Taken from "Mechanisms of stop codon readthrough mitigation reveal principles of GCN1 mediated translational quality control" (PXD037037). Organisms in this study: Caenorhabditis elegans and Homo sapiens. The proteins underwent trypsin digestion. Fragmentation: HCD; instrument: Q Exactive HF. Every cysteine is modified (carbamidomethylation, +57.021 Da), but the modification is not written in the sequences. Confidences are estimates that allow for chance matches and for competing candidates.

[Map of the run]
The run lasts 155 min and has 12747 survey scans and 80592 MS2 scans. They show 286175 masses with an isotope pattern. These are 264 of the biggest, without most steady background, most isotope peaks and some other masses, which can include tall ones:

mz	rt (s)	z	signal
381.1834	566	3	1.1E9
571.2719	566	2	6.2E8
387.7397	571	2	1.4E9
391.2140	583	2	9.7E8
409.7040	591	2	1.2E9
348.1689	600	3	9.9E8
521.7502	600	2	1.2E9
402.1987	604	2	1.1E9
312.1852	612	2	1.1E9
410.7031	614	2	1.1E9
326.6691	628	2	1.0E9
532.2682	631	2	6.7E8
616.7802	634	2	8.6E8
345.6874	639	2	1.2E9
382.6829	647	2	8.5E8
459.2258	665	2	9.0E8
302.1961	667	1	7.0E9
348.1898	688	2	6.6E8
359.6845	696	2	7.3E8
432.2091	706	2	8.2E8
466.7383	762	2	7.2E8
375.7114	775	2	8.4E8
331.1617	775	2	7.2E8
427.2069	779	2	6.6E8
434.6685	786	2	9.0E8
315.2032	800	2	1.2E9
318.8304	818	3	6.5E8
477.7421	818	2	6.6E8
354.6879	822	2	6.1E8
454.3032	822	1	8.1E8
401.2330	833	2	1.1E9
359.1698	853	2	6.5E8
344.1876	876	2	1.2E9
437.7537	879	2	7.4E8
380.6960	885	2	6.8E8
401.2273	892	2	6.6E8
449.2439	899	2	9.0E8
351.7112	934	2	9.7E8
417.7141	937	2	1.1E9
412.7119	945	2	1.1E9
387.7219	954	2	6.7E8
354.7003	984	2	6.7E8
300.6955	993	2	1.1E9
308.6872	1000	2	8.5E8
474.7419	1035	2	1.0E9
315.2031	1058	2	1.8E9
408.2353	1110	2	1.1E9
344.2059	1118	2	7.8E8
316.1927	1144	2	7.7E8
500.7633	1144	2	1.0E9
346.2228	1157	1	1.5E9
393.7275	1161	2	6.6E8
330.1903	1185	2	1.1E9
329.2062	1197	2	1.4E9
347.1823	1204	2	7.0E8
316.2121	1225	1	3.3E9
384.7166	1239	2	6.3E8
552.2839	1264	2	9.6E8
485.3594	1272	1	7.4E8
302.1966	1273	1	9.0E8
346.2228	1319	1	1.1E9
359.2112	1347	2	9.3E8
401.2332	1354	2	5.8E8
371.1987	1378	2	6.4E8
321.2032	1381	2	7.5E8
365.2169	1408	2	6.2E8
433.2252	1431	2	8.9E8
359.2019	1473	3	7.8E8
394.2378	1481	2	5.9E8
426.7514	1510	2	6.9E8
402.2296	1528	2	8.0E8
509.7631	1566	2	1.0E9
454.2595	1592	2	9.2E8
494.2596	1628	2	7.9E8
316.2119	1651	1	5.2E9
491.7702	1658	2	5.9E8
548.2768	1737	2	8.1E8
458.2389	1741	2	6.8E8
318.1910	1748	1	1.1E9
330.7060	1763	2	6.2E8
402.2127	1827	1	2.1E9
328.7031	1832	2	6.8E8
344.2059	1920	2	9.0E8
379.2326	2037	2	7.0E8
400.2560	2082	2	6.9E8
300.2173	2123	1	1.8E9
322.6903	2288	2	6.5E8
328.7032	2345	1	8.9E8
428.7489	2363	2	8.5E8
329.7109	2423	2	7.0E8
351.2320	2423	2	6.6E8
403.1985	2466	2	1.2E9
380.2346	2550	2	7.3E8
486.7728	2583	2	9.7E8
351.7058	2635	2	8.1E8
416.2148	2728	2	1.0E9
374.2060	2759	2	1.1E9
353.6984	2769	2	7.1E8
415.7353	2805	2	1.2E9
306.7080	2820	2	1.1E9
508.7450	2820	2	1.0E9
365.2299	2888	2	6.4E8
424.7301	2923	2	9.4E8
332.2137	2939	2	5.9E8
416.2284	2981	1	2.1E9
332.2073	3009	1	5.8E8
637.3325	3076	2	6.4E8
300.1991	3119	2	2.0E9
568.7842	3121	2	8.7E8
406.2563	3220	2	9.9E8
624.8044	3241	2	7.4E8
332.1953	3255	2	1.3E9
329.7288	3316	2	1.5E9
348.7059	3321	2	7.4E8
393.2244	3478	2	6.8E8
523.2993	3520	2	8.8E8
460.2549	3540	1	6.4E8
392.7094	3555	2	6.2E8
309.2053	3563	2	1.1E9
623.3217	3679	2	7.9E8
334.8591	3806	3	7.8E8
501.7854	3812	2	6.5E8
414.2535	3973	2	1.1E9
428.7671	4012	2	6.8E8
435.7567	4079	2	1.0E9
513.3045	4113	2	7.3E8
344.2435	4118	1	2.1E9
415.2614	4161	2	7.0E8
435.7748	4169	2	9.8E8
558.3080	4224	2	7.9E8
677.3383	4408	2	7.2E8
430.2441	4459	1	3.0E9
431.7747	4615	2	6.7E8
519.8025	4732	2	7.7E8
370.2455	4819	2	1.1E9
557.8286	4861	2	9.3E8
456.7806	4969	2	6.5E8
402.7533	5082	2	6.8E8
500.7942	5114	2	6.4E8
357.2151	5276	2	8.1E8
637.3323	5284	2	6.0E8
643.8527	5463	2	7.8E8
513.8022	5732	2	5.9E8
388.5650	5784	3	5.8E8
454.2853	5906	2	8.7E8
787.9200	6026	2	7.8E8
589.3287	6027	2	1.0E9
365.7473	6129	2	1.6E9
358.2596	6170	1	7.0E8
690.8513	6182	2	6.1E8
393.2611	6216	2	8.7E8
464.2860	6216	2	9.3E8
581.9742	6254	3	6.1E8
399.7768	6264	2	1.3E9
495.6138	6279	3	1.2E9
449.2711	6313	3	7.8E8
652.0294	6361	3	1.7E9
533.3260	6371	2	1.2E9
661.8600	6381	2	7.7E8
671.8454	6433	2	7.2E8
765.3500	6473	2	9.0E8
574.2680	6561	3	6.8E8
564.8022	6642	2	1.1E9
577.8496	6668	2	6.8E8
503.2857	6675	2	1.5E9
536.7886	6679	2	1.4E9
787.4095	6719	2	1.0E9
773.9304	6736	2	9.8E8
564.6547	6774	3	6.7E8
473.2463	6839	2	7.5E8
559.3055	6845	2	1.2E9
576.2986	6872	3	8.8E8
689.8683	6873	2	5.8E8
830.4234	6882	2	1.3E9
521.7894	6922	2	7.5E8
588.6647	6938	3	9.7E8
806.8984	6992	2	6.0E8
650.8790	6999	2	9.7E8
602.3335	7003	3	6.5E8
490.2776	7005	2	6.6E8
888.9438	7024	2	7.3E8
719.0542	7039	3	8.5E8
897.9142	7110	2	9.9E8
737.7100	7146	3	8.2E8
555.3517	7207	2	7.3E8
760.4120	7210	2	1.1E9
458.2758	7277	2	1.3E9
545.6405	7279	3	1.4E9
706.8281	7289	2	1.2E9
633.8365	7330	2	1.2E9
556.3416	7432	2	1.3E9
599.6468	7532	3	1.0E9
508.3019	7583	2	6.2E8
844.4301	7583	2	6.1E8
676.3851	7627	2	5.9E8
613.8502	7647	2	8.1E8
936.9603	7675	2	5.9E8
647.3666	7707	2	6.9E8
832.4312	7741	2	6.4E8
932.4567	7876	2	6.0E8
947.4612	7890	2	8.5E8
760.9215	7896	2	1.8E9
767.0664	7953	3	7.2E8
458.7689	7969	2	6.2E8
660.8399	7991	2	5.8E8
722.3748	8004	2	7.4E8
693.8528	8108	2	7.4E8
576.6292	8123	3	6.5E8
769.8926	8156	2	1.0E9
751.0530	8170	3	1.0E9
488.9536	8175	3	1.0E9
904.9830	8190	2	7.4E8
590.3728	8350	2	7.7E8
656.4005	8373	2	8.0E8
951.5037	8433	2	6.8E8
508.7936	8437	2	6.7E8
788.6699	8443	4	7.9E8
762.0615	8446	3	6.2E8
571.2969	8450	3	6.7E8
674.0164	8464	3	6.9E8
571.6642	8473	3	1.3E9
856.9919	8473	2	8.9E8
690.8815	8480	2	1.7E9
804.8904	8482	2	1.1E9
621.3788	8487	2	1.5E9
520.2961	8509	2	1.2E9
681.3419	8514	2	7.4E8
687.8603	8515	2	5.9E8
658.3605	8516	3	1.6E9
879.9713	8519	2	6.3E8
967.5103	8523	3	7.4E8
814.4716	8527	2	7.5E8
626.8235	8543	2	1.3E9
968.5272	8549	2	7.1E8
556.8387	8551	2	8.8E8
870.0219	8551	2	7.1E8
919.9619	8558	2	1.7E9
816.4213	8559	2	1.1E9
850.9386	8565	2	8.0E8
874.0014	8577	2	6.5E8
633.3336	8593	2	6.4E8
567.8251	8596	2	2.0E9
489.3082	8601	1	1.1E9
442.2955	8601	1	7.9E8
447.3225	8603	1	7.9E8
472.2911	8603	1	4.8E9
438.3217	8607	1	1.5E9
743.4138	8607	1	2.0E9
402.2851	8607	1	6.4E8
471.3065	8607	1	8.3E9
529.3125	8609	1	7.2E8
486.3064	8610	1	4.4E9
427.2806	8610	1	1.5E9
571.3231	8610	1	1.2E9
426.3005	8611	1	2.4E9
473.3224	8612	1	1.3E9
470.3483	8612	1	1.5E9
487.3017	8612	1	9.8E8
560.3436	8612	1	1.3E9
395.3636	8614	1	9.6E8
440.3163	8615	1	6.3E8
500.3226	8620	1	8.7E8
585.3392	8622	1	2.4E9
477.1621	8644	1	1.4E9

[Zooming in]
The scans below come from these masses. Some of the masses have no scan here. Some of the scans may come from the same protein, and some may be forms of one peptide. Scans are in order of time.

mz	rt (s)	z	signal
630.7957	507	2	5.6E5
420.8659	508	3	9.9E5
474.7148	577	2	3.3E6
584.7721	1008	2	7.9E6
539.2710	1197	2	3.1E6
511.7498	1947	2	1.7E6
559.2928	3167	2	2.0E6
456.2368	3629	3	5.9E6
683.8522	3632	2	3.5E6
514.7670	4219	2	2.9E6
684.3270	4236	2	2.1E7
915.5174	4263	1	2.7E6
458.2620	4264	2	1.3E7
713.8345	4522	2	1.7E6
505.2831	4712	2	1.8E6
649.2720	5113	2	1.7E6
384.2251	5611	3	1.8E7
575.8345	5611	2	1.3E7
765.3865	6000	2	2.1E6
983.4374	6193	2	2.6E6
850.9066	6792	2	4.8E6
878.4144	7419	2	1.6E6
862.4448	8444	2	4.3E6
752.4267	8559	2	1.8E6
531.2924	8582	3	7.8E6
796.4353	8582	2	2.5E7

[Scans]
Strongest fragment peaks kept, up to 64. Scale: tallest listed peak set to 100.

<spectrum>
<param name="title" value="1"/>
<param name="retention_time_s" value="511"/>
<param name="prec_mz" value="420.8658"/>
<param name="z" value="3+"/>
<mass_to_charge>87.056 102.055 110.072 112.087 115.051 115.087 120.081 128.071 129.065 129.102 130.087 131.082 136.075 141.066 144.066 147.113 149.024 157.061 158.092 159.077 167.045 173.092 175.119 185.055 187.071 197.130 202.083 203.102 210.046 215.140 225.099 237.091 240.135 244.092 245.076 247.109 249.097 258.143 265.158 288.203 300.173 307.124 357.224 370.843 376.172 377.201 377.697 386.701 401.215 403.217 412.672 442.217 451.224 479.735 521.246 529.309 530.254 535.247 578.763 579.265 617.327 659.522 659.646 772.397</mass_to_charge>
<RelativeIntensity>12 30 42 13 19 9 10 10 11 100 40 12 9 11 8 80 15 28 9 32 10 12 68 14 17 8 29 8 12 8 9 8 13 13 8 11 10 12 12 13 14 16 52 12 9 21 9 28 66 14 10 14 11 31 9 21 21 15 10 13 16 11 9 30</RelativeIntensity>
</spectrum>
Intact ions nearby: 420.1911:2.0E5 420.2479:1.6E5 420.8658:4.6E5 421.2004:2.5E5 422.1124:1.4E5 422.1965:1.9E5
Putative IDs: {"SNTGEGGEKPER": "99%"}
From: glutamate synthase (NADH) (CELE_W07E11.1, K8F7V7)
Fragment matches:
  87.056 imm. N
  102.055 imm. E
  112.087 imm. R-NH3
  158.092 y1-NH3
  175.119 y1
  185.055 b2-NH3
  202.083 b2
  244.092 int GEG
  265.158 y4 2+
  377.697 y7-H2O 2+
  386.701 y7 2+
  401.215 y3
  442.217 y8-H2O 2+
  451.224 y8 2+
  479.735 y9 2+
  521.246 y10-H2O 2+
  529.309 y4
  530.254 y10 2+
  578.763 y11-NH3 2+
  579.265 y11-NH3 2+ isotope
  772.397 y7

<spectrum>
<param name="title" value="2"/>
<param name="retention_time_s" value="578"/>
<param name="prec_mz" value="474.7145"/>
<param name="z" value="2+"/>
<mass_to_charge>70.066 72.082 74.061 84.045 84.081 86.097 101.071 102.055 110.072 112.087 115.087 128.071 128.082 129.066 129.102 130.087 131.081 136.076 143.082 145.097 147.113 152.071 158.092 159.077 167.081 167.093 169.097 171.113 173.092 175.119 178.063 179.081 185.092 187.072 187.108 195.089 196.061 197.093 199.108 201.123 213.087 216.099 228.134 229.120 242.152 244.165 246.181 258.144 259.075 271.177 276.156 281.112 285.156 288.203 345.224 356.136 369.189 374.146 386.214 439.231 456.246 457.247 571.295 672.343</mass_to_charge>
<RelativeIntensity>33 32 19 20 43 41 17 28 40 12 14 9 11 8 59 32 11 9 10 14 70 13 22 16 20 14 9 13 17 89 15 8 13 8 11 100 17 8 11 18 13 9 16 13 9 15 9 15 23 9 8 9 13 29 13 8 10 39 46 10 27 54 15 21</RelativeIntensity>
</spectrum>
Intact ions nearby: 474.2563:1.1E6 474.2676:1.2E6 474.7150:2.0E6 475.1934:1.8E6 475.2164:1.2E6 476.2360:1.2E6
Putative IDs: {"EM[+15.9949]TNAPNR": "90%"}
From: MFS domain-containing protein (C42C1.8, A3QMB7)
Fragment matches:
  70.066 imm. P
  74.061 imm. T
  84.045 imm. E-H2O
  102.055 a1
  112.087 imm. R-NH3
  158.092 y1-NH3
  175.119 y1
  213.087 b2-CH4SO
  259.075 b2-H2O
  369.189 y3-NH3
  386.214 y3
  457.247 y4
  571.295 y5
  672.343 y6

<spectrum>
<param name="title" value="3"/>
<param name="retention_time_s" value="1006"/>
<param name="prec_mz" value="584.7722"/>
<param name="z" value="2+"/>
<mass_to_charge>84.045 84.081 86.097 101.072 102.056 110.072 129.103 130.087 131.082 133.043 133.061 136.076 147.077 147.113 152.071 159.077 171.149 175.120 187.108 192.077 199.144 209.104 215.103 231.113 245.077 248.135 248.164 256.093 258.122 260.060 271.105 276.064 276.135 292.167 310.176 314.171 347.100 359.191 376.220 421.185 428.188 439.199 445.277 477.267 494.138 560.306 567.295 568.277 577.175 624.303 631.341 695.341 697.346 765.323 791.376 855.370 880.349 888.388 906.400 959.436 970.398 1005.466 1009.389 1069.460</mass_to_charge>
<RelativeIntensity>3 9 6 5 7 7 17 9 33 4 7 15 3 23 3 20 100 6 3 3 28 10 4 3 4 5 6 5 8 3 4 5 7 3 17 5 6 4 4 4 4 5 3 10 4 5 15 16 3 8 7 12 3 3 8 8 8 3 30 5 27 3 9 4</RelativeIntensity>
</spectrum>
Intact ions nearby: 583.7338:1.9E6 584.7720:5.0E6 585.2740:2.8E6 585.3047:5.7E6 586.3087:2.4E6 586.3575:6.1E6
Putative IDs: {"VVDCAM[+15.9949]TQTK": "99%"}
From: MICOS complex subunit MIC27 (moma-1, Q21154)
Fragment matches:
  84.045 imm. Q-NH3
  84.081 imm. K-NH3
  101.072 imm. Q
  129.103 y1-H2O
  130.087 y1-NH3
  133.043 imm. C(cam)
  147.113 y1
  171.149 a2
  187.108 int VD-CO
  199.144 b2
  215.103 int VD
  248.164 y2
  276.064 int DC
  314.171 b3
  347.100 int DCA
  359.191 y3-NH3
  376.220 y3
  428.188 y7 2+
  477.267 y4
  494.138 int DCAM[+15.9949]
  560.306 y5-CH4SO
  624.303 y5
  631.341 y6-CH4SO
  695.341 y6
  791.376 y7-CH4SO
  855.370 y7
  906.400 y8-CH4SO
  970.398 y8
  1005.466 y9-CH4SO
  1069.460 y9

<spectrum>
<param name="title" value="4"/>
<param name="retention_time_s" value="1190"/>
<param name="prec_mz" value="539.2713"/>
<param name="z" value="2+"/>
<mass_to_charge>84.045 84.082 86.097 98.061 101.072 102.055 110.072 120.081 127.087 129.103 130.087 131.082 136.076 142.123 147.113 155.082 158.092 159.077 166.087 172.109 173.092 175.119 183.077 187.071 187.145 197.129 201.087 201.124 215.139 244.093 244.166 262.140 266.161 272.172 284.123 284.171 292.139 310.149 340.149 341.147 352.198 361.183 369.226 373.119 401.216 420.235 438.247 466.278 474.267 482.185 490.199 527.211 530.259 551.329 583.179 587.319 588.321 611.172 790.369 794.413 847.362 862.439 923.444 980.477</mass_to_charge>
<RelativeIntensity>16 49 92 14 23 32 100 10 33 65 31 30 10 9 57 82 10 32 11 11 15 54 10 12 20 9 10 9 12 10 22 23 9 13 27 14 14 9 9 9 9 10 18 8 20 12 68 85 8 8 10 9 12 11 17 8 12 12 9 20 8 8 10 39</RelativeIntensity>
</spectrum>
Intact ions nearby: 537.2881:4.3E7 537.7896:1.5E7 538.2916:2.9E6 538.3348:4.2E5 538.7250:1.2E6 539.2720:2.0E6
Putative IDs: {"PGEGGELPGHK": "99%"}
From: glutamate synthase (NADH) (CELE_W07E11.1, K8F7V7)
Fragment matches:
  84.045 imm. E-H2O
  84.082 imm. K-NH3
  86.097 imm. L/I
  102.055 imm. E
  110.072 imm. H
  127.087 a2
  129.103 y1-H2O
  130.087 y1-NH3
  147.113 y1
  155.082 b2
  159.077 int GE-CO
  187.071 int GE
  244.093 int GEG
  266.161 y2-H2O
  284.123 b3
  284.171 y2
  292.139 int PGH
  341.147 b4
  420.235 y4-H2O
  438.247 y4
  527.211 b6
  530.259 precursor-H2O 2+
  551.329 y5
  794.413 y8
  923.444 y9
  980.477 y10

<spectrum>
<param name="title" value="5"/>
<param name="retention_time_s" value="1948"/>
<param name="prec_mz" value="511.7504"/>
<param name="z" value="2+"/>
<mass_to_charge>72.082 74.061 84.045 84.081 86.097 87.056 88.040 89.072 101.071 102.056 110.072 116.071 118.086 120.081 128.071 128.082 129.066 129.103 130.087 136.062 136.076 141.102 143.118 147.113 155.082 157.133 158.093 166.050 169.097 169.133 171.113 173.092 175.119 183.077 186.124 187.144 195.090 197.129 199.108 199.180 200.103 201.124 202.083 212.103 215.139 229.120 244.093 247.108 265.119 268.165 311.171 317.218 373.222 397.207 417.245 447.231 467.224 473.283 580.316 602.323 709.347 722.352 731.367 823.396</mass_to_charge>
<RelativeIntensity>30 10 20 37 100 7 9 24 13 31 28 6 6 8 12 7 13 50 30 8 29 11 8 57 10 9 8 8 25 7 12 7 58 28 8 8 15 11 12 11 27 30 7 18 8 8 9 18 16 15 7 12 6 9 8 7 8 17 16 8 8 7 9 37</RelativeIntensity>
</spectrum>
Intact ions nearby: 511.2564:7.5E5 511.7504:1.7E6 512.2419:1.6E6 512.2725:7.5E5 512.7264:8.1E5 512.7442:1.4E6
Putative IDs: {"AQNEYLER": "98%"}
From: 18S rRNA aminocarboxypropyltransferase (CELE_F52C12.2, Q95X18)
Fragment matches:
  84.045 imm. E-H2O
  86.097 imm. L/I
  87.056 imm. N
  101.071 imm. Q
  102.056 imm. E
  136.076 imm. Y
  158.093 y1-NH3
  175.119 y1
  183.077 b2-NH3
  200.103 b2
  417.245 y3
  467.224 y7-H2O 2+
  580.316 y4
  709.347 y5
  823.396 y6

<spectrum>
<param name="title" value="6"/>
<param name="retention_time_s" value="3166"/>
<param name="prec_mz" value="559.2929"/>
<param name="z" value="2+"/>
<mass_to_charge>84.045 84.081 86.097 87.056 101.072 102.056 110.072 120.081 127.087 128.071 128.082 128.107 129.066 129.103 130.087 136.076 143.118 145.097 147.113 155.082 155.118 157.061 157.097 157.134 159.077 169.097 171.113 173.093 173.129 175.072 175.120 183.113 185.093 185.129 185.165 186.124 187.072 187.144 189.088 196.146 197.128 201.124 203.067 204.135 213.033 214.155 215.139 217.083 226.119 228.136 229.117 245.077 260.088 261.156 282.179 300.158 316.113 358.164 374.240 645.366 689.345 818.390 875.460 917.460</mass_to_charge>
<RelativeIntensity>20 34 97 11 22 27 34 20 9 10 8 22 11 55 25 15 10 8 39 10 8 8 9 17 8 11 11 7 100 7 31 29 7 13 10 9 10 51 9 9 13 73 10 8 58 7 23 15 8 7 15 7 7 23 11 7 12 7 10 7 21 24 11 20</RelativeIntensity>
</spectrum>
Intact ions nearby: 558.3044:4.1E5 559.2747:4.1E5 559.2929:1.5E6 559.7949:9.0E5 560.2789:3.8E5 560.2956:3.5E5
Putative IDs: {"VTVEADELNK": "99%"}
From: Cytoplasmic tRNA 2-thiolation protein 1 (tut-1, O76365)
Fragment matches:
  84.045 imm. E-H2O
  84.081 imm. K-NH3
  86.097 imm. L/I
  87.056 imm. N
  102.056 imm. E
  129.103 y1-H2O
  130.087 y1-NH3
  147.113 y1
  173.129 a2
  183.113 b2-H2O
  201.124 b2
  261.156 y2
  282.179 b3-H2O
  300.158 int VEA
  316.113 int EAD
  358.164 int DEL
  374.240 y3
  689.345 y6
  818.390 y7
  917.460 y8

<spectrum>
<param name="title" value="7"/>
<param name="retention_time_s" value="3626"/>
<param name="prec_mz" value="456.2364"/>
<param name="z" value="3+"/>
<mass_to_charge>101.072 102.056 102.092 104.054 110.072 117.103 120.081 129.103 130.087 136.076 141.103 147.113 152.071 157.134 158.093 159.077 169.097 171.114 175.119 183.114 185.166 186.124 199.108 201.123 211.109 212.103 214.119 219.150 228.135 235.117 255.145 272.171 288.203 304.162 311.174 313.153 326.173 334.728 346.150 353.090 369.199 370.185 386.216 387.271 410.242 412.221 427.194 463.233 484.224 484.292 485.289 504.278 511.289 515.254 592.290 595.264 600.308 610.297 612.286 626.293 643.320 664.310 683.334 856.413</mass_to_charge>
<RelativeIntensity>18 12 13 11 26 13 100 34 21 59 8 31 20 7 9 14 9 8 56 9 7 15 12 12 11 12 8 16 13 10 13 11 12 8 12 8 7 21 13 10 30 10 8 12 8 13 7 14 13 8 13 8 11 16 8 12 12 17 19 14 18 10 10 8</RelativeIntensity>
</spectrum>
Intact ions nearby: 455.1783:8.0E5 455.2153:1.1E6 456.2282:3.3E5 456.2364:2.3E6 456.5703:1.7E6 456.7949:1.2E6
Putative IDs: {"TPNVVMIQDGHR": "99%"}
From: Hypoxia up-regulated protein 1 (CELE_T24H7.2, Q22758)
Fragment matches:
  101.072 imm. Q
  104.054 imm. M
  110.072 imm. H
  158.093 y1-NH3
  171.114 a2
  175.119 y1
  199.108 b2
  311.174 int PNV
  313.153 b3
  369.199 y3
  410.242 int PNVV
  412.221 b4
  484.224 y4
  511.289 b5
  595.264 y5-NH3
  612.286 y5
  856.413 y7

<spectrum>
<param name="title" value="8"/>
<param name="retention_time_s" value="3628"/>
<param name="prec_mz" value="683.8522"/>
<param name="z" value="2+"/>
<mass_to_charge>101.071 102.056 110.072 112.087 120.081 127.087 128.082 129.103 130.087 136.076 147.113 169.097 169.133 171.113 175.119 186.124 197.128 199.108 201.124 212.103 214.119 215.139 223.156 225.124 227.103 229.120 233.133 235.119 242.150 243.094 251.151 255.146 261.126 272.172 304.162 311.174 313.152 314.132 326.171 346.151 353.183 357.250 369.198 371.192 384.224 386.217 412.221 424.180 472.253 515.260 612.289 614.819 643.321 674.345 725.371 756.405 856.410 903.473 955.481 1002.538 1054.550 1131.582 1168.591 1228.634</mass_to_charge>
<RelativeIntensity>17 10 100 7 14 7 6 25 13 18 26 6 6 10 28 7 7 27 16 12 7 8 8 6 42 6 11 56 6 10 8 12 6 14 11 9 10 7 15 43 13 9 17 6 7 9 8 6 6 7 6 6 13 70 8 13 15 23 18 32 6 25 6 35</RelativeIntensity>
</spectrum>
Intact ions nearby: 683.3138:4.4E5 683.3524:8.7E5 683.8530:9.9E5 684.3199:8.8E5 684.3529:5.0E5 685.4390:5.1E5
Same neutral mass as scan 7, in a different charge state and at about the same time. Shared peaks include that scan's b2, b3, b4, y1, y3, y5 and y7.
Putative IDs: {"TPNVVMIQDGHR": "98%"}
From: Hypoxia up-regulated protein 1 (CELE_T24H7.2, Q22758)
Fragment matches:
  101.071 imm. Q
  110.072 imm. H
  112.087 imm. R-NH3
  171.113 a2
  175.119 y1
  199.108 b2
  311.174 int PNV
  313.152 b3
  369.198 y3
  384.224 a4
  412.221 b4
  612.289 y5
  725.371 y6
  856.410 y7
  955.481 y8
  1054.550 y9
  1168.591 y10
Apparently also in the isolation window: HPEVFLQENPR [z=2] - b2 235.119, y2 272.172, y3 386.217, y4 515.260, y5 643.321, y6 756.405, y7 903.473, y8 1002.538, y9 1131.582, y10 1228.634

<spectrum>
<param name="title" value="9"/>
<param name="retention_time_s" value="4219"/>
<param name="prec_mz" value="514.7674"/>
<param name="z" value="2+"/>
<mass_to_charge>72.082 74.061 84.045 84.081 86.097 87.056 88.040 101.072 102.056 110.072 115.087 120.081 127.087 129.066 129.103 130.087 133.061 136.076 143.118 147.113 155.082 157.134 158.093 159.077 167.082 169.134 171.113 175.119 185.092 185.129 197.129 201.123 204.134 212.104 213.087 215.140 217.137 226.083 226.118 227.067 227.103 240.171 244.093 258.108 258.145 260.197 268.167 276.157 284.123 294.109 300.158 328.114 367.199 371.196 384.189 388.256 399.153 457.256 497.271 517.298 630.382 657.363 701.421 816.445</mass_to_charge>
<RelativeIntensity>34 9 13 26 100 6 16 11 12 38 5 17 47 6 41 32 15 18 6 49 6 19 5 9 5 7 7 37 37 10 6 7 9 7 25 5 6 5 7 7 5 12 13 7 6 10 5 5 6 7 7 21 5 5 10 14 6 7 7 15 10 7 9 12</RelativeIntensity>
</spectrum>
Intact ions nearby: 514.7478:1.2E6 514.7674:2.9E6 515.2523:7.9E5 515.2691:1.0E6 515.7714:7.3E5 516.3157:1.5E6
Putative IDs: {"DPDAIEGAIK": "99%"}
From: Putative UDP-glucuronosyltransferase ugt-48 (ugt-48, Q18081)
Fragment matches:
  84.045 imm. E-H2O
  84.081 imm. K-NH3
  86.097 imm. L/I
  88.040 a1
  102.056 imm. E
  129.103 y1-H2O
  130.087 y1-NH3
  147.113 y1
  185.092 a2
  213.087 b2
  258.108 int EGA
  260.197 y2
  284.123 int PDA
  300.158 int DAI
  328.114 b3
  371.196 int AIEG
  388.256 y4
  399.153 b4
  457.256 y9 2+
  517.298 y5
  630.382 y6
  701.421 y7
  816.445 y8

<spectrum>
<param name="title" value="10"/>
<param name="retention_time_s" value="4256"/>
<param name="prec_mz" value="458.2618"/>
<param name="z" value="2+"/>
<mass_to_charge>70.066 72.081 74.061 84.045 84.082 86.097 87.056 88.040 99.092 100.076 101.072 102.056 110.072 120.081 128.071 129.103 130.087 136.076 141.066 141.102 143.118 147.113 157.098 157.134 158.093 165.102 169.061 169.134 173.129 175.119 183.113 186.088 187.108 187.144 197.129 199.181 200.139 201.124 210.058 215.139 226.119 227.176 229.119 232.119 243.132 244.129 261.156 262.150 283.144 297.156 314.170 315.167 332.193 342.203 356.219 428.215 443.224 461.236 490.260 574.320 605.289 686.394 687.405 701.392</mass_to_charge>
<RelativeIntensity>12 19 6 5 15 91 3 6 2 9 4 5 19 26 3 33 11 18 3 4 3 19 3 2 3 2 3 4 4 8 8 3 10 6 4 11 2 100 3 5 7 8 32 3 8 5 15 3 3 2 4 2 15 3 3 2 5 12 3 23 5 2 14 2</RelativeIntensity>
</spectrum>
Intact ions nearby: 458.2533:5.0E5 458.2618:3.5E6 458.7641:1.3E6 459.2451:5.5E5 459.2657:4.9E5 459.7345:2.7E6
Putative IDs: {"DLILEANK": "99%"}
From: Uncharacterized helicase C28H8.3 (C28H8.3, Q09475)
Fragment matches:
  84.045 imm. E-H2O
  84.082 imm. K-NH3
  86.097 imm. L/I
  87.056 imm. N
  88.040 a1
  102.056 imm. E
  129.103 y1-H2O
  130.087 y1-NH3
  147.113 y1
  158.093 int AN-CO
  186.088 int AN
  199.181 int LI-CO
  201.124 a2
  215.139 int LE-CO
  227.176 int LI
  229.119 b2
  243.132 int LE
  244.129 y2-NH3
  261.156 y2
  314.170 int LEA
  315.167 y3-NH3
  332.193 y3
  342.203 b3
  356.219 int ILE
  428.215 int LEAN
  443.224 y4-H2O
  461.236 y4
  574.320 y5
  687.405 y6

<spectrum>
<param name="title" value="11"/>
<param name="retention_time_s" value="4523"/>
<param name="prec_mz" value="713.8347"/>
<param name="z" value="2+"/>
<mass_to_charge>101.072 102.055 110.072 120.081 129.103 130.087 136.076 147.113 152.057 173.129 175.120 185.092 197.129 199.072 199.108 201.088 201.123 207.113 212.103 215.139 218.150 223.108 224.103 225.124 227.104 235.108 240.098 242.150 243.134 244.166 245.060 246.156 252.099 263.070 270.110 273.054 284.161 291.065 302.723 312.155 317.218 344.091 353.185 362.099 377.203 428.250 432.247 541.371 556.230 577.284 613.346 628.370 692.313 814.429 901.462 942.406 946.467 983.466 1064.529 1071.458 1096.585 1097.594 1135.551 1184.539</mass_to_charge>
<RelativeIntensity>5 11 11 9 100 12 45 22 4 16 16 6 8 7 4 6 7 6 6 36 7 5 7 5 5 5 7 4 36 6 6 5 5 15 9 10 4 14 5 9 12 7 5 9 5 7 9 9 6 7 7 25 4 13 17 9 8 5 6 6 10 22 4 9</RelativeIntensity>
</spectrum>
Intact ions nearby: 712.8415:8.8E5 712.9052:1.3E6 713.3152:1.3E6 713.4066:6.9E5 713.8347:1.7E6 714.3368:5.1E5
Putative IDs: {"LELESYDAETEK": "99%"}
From: Ribosomal RNA-processing protein 42 (exos-7, G5EDS8)
Fragment matches:
  102.055 imm. E
  129.103 y1-H2O
  130.087 y1-NH3
  136.076 imm. Y
  147.113 y1
  215.139 a2
  225.124 b2-H2O
  243.134 b2
  377.203 y3
  577.284 y5
  692.313 y6
  942.406 y8
  1071.458 y9
  1184.539 y10

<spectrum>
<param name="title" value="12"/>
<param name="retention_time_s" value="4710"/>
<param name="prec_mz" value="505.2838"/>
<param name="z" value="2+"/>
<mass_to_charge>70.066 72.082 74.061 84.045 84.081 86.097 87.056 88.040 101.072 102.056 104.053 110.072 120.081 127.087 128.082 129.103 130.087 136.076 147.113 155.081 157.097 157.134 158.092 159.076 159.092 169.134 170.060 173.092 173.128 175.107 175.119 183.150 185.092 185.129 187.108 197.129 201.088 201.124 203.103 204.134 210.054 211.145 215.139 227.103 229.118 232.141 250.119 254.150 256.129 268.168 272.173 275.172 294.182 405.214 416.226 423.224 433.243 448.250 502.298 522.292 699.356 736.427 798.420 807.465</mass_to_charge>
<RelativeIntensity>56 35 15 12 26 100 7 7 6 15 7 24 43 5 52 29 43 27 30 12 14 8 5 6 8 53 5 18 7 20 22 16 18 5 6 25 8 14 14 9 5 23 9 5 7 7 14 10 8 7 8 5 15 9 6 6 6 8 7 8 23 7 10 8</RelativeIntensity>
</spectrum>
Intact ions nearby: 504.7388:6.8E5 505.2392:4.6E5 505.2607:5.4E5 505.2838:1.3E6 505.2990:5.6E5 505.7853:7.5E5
Putative IDs: {"TTATIVEFK": "99%"}
From: Hypoxia up-regulated protein 1 (CELE_T24H7.2, Q22758)
Fragment matches:
  72.082 imm. V
  74.061 a1
  84.045 imm. E-H2O
  84.081 imm. K-NH3
  86.097 imm. L/I
  102.056 imm. E
  120.081 imm. F
  129.103 y1-H2O
  130.087 y1-NH3
  147.113 y1
  175.107 a2
  185.092 b2-H2O
  203.103 b2
  256.129 b3-H2O
  294.182 y2
  405.214 y3-H2O
  423.224 y3
  522.292 y4
  736.427 y6
  807.465 y7

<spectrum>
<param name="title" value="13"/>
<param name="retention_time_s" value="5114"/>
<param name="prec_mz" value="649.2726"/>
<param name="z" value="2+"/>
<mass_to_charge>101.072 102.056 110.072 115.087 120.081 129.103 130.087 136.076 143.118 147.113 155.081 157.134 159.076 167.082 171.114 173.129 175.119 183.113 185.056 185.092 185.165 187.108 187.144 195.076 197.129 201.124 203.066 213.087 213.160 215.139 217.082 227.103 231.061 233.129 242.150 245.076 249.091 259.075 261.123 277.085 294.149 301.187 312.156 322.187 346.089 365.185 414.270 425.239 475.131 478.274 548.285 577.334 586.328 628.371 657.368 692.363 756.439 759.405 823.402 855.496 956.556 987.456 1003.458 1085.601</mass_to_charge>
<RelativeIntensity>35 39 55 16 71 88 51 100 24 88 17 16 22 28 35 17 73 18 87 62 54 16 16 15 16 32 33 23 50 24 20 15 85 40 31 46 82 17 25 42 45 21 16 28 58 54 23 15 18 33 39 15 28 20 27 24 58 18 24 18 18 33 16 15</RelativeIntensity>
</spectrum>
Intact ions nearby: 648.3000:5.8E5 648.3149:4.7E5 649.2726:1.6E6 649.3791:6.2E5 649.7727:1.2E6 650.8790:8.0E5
Putative IDs: {"DDDEMDVLAM[+15.9949]K": "99%"}
From: Uncharacterized helicase C28H8.3 (C28H8.3, Q09475)
Fragment matches:
  102.056 imm. E
  129.103 y1-H2O
  130.087 y1-NH3
  147.113 y1
  203.066 a2
  231.061 b2
  294.149 y2
  301.187 y3-CH4SO
  346.089 b3
  365.185 y3
  414.270 y4-CH4SO
  475.131 b4
  478.274 y4
  577.334 y5
  628.371 y6-CH4SO
  692.363 y6
  759.405 y7-CH4SO
  823.402 y7

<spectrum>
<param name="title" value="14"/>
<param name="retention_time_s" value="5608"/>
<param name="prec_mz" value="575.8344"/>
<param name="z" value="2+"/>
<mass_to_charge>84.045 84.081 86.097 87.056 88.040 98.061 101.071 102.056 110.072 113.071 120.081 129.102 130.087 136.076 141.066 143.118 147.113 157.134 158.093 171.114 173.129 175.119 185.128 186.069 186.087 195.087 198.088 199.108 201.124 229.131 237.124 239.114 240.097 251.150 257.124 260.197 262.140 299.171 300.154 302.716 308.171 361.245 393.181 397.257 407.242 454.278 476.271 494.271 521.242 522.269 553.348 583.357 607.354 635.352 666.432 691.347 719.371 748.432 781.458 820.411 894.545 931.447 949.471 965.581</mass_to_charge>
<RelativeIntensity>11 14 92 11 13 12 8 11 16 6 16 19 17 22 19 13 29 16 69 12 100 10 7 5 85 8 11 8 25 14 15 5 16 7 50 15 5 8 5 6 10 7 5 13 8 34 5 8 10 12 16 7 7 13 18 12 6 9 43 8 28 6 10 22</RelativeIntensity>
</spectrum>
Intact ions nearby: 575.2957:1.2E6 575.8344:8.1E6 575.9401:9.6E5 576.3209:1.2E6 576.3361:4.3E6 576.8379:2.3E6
Putative IDs: {"NAAIDLVGHLK": "99%"}
From: Uncharacterized helicase C28H8.3 (C28H8.3, Q09475)
Fragment matches:
  84.081 imm. K-NH3
  86.097 imm. L/I
  87.056 a1
  88.040 imm. D
  110.072 imm. H
  129.102 y1-H2O
  130.087 y1-NH3
  147.113 y1
  157.134 int AI-CO
  158.093 a2
  185.128 int AI
  186.087 b2
  195.087 int GH
  229.131 a3
  239.114 b3-H2O
  240.097 b3-NH3
  251.150 int HL
  257.124 b3
  260.197 y2
  300.154 int AID
  308.171 int GHL
  397.257 y3
  407.242 int LVGH
  454.278 y4
  494.271 b10-NH3 2+
  553.348 y5
  666.432 y6
  781.458 y7
  894.545 y8
  965.581 y9

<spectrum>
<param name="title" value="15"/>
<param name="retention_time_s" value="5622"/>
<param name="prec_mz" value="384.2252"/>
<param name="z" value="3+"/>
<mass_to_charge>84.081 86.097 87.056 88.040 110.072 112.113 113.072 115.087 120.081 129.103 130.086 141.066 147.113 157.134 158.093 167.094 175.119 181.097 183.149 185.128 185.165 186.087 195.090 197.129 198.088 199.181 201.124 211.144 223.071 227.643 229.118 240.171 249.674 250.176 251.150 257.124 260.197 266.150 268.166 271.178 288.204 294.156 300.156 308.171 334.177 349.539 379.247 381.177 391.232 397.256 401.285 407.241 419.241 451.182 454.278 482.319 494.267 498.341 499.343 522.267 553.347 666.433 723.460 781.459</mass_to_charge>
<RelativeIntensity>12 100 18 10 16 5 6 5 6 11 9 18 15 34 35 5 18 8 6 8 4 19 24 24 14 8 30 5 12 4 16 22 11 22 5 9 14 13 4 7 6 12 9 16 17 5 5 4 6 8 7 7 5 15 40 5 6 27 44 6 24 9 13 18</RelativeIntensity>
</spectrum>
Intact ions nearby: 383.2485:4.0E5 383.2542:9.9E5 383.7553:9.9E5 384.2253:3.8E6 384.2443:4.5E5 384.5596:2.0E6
Same neutral mass as scan 14, at another charge and at about the same time. The peaks in common include that scan's b3, y1, y2, y3, y4, y5, y6 and y7.
Putative IDs: {"NAAIDLVGHLK": "99%"}
From: Uncharacterized helicase C28H8.3 (C28H8.3, Q09475)
Fragment matches:
  84.081 imm. K-NH3
  86.097 imm. L/I
  87.056 a1
  88.040 imm. D
  110.072 imm. H
  129.103 y1-H2O
  130.086 y1-NH3
  147.113 y1
  158.093 a2
  186.087 b2
  227.643 y4 2+
  257.124 b3
  260.197 y2
  294.156 int VGH
  300.156 int AID
  308.171 int GHL
  379.247 y3-H2O
  391.232 y7 2+
  397.256 y3
  407.241 int LVGH
  454.278 y4
  494.267 b10-NH3 2+
  553.347 y5
  666.433 y6
  781.459 y7

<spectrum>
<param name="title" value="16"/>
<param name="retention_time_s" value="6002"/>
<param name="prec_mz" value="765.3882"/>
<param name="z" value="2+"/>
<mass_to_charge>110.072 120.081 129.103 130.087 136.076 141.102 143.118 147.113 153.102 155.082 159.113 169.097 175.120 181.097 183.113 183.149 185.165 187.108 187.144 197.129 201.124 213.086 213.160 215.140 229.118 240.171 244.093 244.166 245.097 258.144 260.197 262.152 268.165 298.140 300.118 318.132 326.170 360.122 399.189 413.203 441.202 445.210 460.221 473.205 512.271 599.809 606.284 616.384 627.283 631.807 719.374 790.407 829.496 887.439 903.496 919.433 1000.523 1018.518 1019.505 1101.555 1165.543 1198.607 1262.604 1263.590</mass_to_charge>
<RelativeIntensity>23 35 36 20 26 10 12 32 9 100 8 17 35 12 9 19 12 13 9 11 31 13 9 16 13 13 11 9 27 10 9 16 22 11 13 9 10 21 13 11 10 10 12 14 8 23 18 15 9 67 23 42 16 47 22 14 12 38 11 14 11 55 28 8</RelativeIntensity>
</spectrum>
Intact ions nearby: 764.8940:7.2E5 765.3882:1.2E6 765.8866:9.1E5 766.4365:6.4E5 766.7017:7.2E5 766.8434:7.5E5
Putative IDs: {"PGIPM[+15.9949]DIALNTESR": "98%"}
From: Hypoxia up-regulated protein 1 (CELE_T24H7.2, Q22758)
Fragment matches:
  155.082 b2
  175.120 y1
  240.171 a3
  262.152 y2
  268.165 b3
  300.118 int TES-H2O
  318.132 int TES
  360.122 int PM[+15.9949]D
  473.205 int IPM[+15.9949]D
  599.809 y11-CH4SO 2+
  606.284 y5
  627.283 b6
  631.807 y11 2+
  719.374 y6
  790.407 y7
  903.496 y8
  1018.518 y9
  1101.555 y10-CH4SO
  1165.543 y10
  1198.607 y11-CH4SO
  1262.604 y11

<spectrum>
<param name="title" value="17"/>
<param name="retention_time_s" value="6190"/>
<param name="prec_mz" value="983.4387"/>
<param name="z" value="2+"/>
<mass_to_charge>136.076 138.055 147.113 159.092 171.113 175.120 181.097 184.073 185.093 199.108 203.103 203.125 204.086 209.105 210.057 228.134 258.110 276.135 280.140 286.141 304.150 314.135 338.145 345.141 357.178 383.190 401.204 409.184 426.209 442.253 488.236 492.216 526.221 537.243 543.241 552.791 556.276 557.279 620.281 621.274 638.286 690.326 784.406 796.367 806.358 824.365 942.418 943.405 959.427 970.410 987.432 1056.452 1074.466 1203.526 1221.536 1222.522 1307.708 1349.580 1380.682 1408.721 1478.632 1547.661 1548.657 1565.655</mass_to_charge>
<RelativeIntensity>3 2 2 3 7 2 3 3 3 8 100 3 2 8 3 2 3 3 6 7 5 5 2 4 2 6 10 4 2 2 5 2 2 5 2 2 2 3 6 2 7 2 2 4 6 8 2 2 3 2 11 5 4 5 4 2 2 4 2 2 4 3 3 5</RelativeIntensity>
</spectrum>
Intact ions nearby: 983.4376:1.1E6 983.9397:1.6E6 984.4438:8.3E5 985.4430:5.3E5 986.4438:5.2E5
Putative IDs: {"AHAEQTWYSFQESPTPS": "99%"}
From: MICOS complex subunit MIC27 (moma-1, Q21154)
Fragment matches:
  136.076 imm. Y
  159.092 imm. W
  171.113 int PT-CO
  181.097 int PT-H2O
  185.093 y2-H2O
  199.108 int PT
  203.103 y2
  209.105 b2
  258.110 int EQ
  276.135 int FQ
  280.140 b3
  286.141 y3-H2O
  304.150 y3
  314.135 int ESP
  338.145 int HAE
  345.141 int QES
  383.190 y4-H2O
  401.204 y4
  409.184 b4
  488.236 y5
  537.243 b5
  620.281 b6-H2O
  638.286 b6
  806.358 b7-H2O
  824.365 b7
  970.410 b8-NH3
  987.432 b8
  1056.452 b9-H2O
  1074.466 b9
  1203.526 b10-H2O
  1221.536 b10
  1349.580 b11
  1478.632 b12
  1547.661 b13-H2O
  1548.657 b13-NH3
  1565.655 b13

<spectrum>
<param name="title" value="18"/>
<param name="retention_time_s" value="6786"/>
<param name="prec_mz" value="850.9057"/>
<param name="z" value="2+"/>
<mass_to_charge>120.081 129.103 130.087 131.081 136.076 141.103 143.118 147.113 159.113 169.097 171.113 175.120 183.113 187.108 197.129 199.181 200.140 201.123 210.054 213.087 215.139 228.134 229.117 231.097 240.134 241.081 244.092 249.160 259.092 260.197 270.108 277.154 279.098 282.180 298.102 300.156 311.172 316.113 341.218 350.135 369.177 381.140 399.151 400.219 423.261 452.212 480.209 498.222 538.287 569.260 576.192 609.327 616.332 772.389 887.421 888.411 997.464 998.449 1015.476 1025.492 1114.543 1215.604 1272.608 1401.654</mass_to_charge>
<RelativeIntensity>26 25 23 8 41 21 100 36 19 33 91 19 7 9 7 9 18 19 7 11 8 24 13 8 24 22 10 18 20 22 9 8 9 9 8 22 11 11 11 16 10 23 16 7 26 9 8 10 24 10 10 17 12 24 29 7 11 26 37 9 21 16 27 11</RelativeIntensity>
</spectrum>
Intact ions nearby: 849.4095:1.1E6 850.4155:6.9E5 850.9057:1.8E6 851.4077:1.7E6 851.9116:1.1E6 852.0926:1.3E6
Putative IDs: {"AVEEGTVQDYADYLK": "99%"}
From: Uncharacterized helicase C28H8.3 (C28H8.3, Q09475)
Fragment matches:
  129.103 y1-H2O
  130.087 y1-NH3
  136.076 imm. Y
  143.118 a2
  147.113 y1
  171.113 b2
  183.113 int TV-H2O
  200.140 int VQ-CO
  201.123 int TV
  228.134 int VQ
  229.117 int VE
  231.097 int EE-CO
  241.081 int EE-H2O
  244.092 int QD
  249.160 int YL-CO
  259.092 int EE
  260.197 y2
  277.154 int YL
  279.098 int DY
  298.102 int EEG-H2O
  300.156 b3
  316.113 int EEG
  350.135 int DYA
  423.261 y3
  538.287 y4
  569.260 b6-H2O
  609.327 y5
  772.389 y6
  887.421 y7
  997.464 y8-H2O
  998.449 y8-NH3
  1015.476 y8
  1114.543 y9
  1272.608 y11
  1401.654 y12

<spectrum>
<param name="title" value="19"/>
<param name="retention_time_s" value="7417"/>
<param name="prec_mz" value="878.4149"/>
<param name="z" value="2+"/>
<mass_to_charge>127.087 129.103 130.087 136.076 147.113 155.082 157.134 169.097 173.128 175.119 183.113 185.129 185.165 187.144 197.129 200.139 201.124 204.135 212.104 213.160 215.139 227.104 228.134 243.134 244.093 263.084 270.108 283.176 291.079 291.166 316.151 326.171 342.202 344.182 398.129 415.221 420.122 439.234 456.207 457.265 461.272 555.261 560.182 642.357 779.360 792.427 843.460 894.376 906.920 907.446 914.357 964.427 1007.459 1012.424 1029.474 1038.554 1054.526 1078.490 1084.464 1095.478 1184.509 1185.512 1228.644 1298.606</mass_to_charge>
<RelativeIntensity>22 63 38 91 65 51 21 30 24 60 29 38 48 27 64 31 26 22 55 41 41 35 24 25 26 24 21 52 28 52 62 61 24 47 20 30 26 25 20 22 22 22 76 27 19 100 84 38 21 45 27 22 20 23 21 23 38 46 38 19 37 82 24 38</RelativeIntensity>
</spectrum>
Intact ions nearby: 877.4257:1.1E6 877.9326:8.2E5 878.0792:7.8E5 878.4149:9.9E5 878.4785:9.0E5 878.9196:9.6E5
Putative IDs: {"SSQDGNLFDPSFAVSGK": "90%"}
From: Uncharacterized helicase C28H8.3 (C28H8.3, Q09475)
Fragment matches:
  129.103 y1-H2O
  130.087 y1-NH3
  147.113 y1
  204.135 y2
  291.166 y3
  461.272 y5
  792.427 y8
  907.446 y9
  1054.526 y10

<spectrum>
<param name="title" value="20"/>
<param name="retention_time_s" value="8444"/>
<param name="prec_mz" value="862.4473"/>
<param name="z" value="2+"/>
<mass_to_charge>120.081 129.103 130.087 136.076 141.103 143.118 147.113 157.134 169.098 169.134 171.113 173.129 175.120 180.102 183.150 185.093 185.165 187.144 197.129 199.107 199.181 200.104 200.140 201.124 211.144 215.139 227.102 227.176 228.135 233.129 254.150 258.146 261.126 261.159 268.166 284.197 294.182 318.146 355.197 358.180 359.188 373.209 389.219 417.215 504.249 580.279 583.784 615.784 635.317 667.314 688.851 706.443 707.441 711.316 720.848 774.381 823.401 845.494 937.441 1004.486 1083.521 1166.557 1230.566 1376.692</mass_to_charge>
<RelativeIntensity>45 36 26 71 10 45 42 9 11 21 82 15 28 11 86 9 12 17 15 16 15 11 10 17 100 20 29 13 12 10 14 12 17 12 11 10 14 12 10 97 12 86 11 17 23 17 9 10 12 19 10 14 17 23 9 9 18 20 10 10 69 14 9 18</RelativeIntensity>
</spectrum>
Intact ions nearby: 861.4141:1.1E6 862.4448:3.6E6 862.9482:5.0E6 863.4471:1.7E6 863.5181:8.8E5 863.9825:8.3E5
Putative IDs: {"AVIPLM[+15.9949]PYGVYMPEK": "99%"}
From: Uncharacterized helicase C28H8.3 (C28H8.3, Q09475)
Fragment matches:
  129.103 y1-H2O
  130.087 y1-NH3
  136.076 imm. Y
  143.118 a2
  147.113 y1
  171.113 b2
  258.146 y2-H2O
  284.197 b3
  318.146 int PYG
  355.197 y3-H2O
  358.180 int PLM[+15.9949]
  373.209 y3
  417.215 int PYGV
  504.249 y4
  580.279 int PYGVY
  583.784 y10-CH4SO 2+
  615.784 y10 2+
  667.314 y5
  688.851 y12-CH4SO 2+
  711.316 int PYGVYM
  720.848 y12 2+
  823.401 y7
  1083.521 y9
  1166.557 y10-CH4SO
  1230.566 y10
  1376.692 y12-CH4SO

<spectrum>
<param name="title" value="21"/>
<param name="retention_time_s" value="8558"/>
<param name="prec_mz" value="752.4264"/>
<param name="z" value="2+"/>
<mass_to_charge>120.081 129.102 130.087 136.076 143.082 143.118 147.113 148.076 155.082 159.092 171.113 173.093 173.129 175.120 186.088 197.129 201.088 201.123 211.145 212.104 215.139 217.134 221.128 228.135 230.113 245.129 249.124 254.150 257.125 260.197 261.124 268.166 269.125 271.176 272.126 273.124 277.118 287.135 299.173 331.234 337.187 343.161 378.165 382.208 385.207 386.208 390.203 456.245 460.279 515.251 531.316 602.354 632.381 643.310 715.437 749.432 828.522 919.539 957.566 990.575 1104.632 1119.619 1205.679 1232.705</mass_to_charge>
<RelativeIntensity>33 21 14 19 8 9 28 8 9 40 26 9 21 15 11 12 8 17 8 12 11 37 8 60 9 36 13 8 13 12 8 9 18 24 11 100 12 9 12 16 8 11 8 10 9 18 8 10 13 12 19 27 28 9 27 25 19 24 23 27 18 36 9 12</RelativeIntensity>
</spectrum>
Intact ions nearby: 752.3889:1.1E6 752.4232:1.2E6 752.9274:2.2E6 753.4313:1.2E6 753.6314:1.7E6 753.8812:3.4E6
Putative IDs: {"LGGATFEILAAEALK": "99%"}
From: glutamate synthase (NADH) (CELE_W07E11.1, K8F7V7)
Fragment matches:
  120.081 imm. F
  129.102 y1-H2O
  130.087 y1-NH3
  143.118 a2
  147.113 y1
  171.113 b2
  186.088 int GGA
  212.104 int GAT-H2O
  228.135 b3
  230.113 int GAT
  260.197 y2
  271.176 a4
  272.126 int AAE
  287.135 int GGAT
  299.173 b4
  331.234 y3
  343.161 int AAEA
  378.165 int TFE
  382.208 b5-H2O
  385.207 int LAAE
  390.203 int FEI
  460.279 y4
  531.316 y5
  602.354 y6
  715.437 y7
  828.522 y8
  957.566 y9
  1104.632 y10
  1205.679 y11

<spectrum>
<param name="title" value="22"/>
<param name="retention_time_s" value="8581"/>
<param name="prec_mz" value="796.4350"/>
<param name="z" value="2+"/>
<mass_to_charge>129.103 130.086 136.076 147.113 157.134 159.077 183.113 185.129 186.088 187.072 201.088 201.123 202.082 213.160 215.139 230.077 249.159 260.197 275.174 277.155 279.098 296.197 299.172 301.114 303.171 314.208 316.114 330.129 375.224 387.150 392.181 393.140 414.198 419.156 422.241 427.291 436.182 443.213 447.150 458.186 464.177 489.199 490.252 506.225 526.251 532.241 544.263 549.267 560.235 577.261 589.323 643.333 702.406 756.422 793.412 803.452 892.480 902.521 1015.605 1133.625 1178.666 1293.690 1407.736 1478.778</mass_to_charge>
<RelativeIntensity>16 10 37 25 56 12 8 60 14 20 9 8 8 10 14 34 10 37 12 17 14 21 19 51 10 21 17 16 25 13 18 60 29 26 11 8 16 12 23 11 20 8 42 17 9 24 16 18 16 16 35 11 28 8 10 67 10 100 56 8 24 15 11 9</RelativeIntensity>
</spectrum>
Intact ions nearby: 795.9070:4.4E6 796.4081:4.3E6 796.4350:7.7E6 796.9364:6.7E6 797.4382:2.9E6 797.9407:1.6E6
Putative IDs: {"IANDYIVTLVDDLK": "99%"}
From: Uncharacterized helicase C28H8.3 (C28H8.3, Q09475)
Fragment matches:
  129.103 y1-H2O
  130.086 y1-NH3
  136.076 imm. Y
  147.113 y1
  157.134 a2
  183.113 int VT-H2O
  185.129 b2
  186.088 int AN
  201.123 int VT
  202.082 int ND-CO
  213.160 int IV
  215.139 int TL
  230.077 int ND
  249.159 int YI-CO
  260.197 y2
  277.155 int YI
  279.098 int DY
  296.197 int IVT-H2O
  299.172 b3
  301.114 int AND
  314.208 int IVT
  330.129 int VDD
  375.224 y3
  392.181 int DYI
  393.140 int NDY
  414.198 b4
  427.291 int IVTL
  443.213 int LVDD
  464.177 int ANDY
  490.252 y4
  506.225 int NDYI
  549.267 a5
  560.235 b5-NH3
  577.261 b5
  589.323 y5
  702.406 y6
  803.452 y7
  902.521 y8
  1015.605 y9
  1178.666 y10
  1293.690 y11
  1407.736 y12
  1478.778 y13

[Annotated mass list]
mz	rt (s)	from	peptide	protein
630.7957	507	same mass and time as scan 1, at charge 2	SNTGEGGEKPER	glutamate synthase (NADH) (K8F7V7)
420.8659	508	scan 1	SNTGEGGEKPER	glutamate synthase (NADH) (K8F7V7)
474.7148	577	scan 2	EM[+15.9949]TNAPNR	C42C1.8
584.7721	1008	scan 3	VVDCAM[+15.9949]TQTK	moma-1
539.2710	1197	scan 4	PGEGGELPGHK	glutamate synthase (NADH) (K8F7V7)
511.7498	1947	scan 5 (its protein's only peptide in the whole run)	AQNEYLER	18S rRNA aminocarboxypropyltransferase (Q95X18) (rests on one peptide)
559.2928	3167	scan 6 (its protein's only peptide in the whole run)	VTVEADELNK	tut-1 (rests on one peptide)
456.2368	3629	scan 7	TPNVVMIQDGHR	Hypoxia up-regulated protein 1 (Q22758)
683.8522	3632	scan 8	TPNVVMIQDGHR	Hypoxia up-regulated protein 1 (Q22758)
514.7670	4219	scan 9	DPDAIEGAIK	ugt-48
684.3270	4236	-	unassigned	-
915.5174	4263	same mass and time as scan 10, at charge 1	DLILEANK	C28H8.3
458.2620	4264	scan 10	DLILEANK	C28H8.3
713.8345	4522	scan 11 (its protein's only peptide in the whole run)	LELESYDAETEK	exos-7 (rests on one peptide)
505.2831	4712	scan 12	TTATIVEFK	Hypoxia up-regulated protein 1 (Q22758)
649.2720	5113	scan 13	DDDEMDVLAM[+15.9949]K	C28H8.3
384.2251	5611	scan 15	NAAIDLVGHLK	C28H8.3
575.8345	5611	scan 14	NAAIDLVGHLK	C28H8.3
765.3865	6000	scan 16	PGIPM[+15.9949]DIALNTESR	Hypoxia up-regulated protein 1 (Q22758)
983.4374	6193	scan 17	AHAEQTWYSFQESPTPS	moma-1
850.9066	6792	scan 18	AVEEGTVQDYADYLK	C28H8.3
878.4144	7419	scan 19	SSQDGNLFDPSFAVSGK	C28H8.3
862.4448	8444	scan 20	AVIPLM[+15.9949]PYGVYMPEK	C28H8.3
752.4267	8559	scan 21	LGGATFEILAAEALK	glutamate synthase (NADH) (K8F7V7)
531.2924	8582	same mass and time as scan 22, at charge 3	IANDYIVTLVDDLK	C28H8.3
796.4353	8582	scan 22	IANDYIVTLVDDLK	C28H8.3

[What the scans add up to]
- Scans 1, 4 and 21: 3 peptides of glutamate synthase (NADH) (CELE_W07E11.1, K8F7V7). These scans cover residues 795-809, 950-961 and 1007-1017 of its 2185 residues.
- Scans 3 and 17: 2 peptides of MICOS complex subunit MIC27 (moma-1, Q21154). These scans cover residues 94-103 and 174-190 of its 201 residues.
- Scans 7, 8, 12 and 16: 3 peptides of Hypoxia up-regulated protein 1 (CELE_T24H7.2, Q22758). These scans cover residues 43-56, 59-70 and 230-238 of its 925 residues.
- Scans 10, 13, 14, 15, 18, 19, 20 and 22: 7 peptides of Uncharacterized helicase C28H8.3 (C28H8.3, Q09475). These scans cover residues 493-507, 617-624, 696-706, 1007-1021, 1126-1139, 1220-1230 and 1573-1589 of its 1714 residues.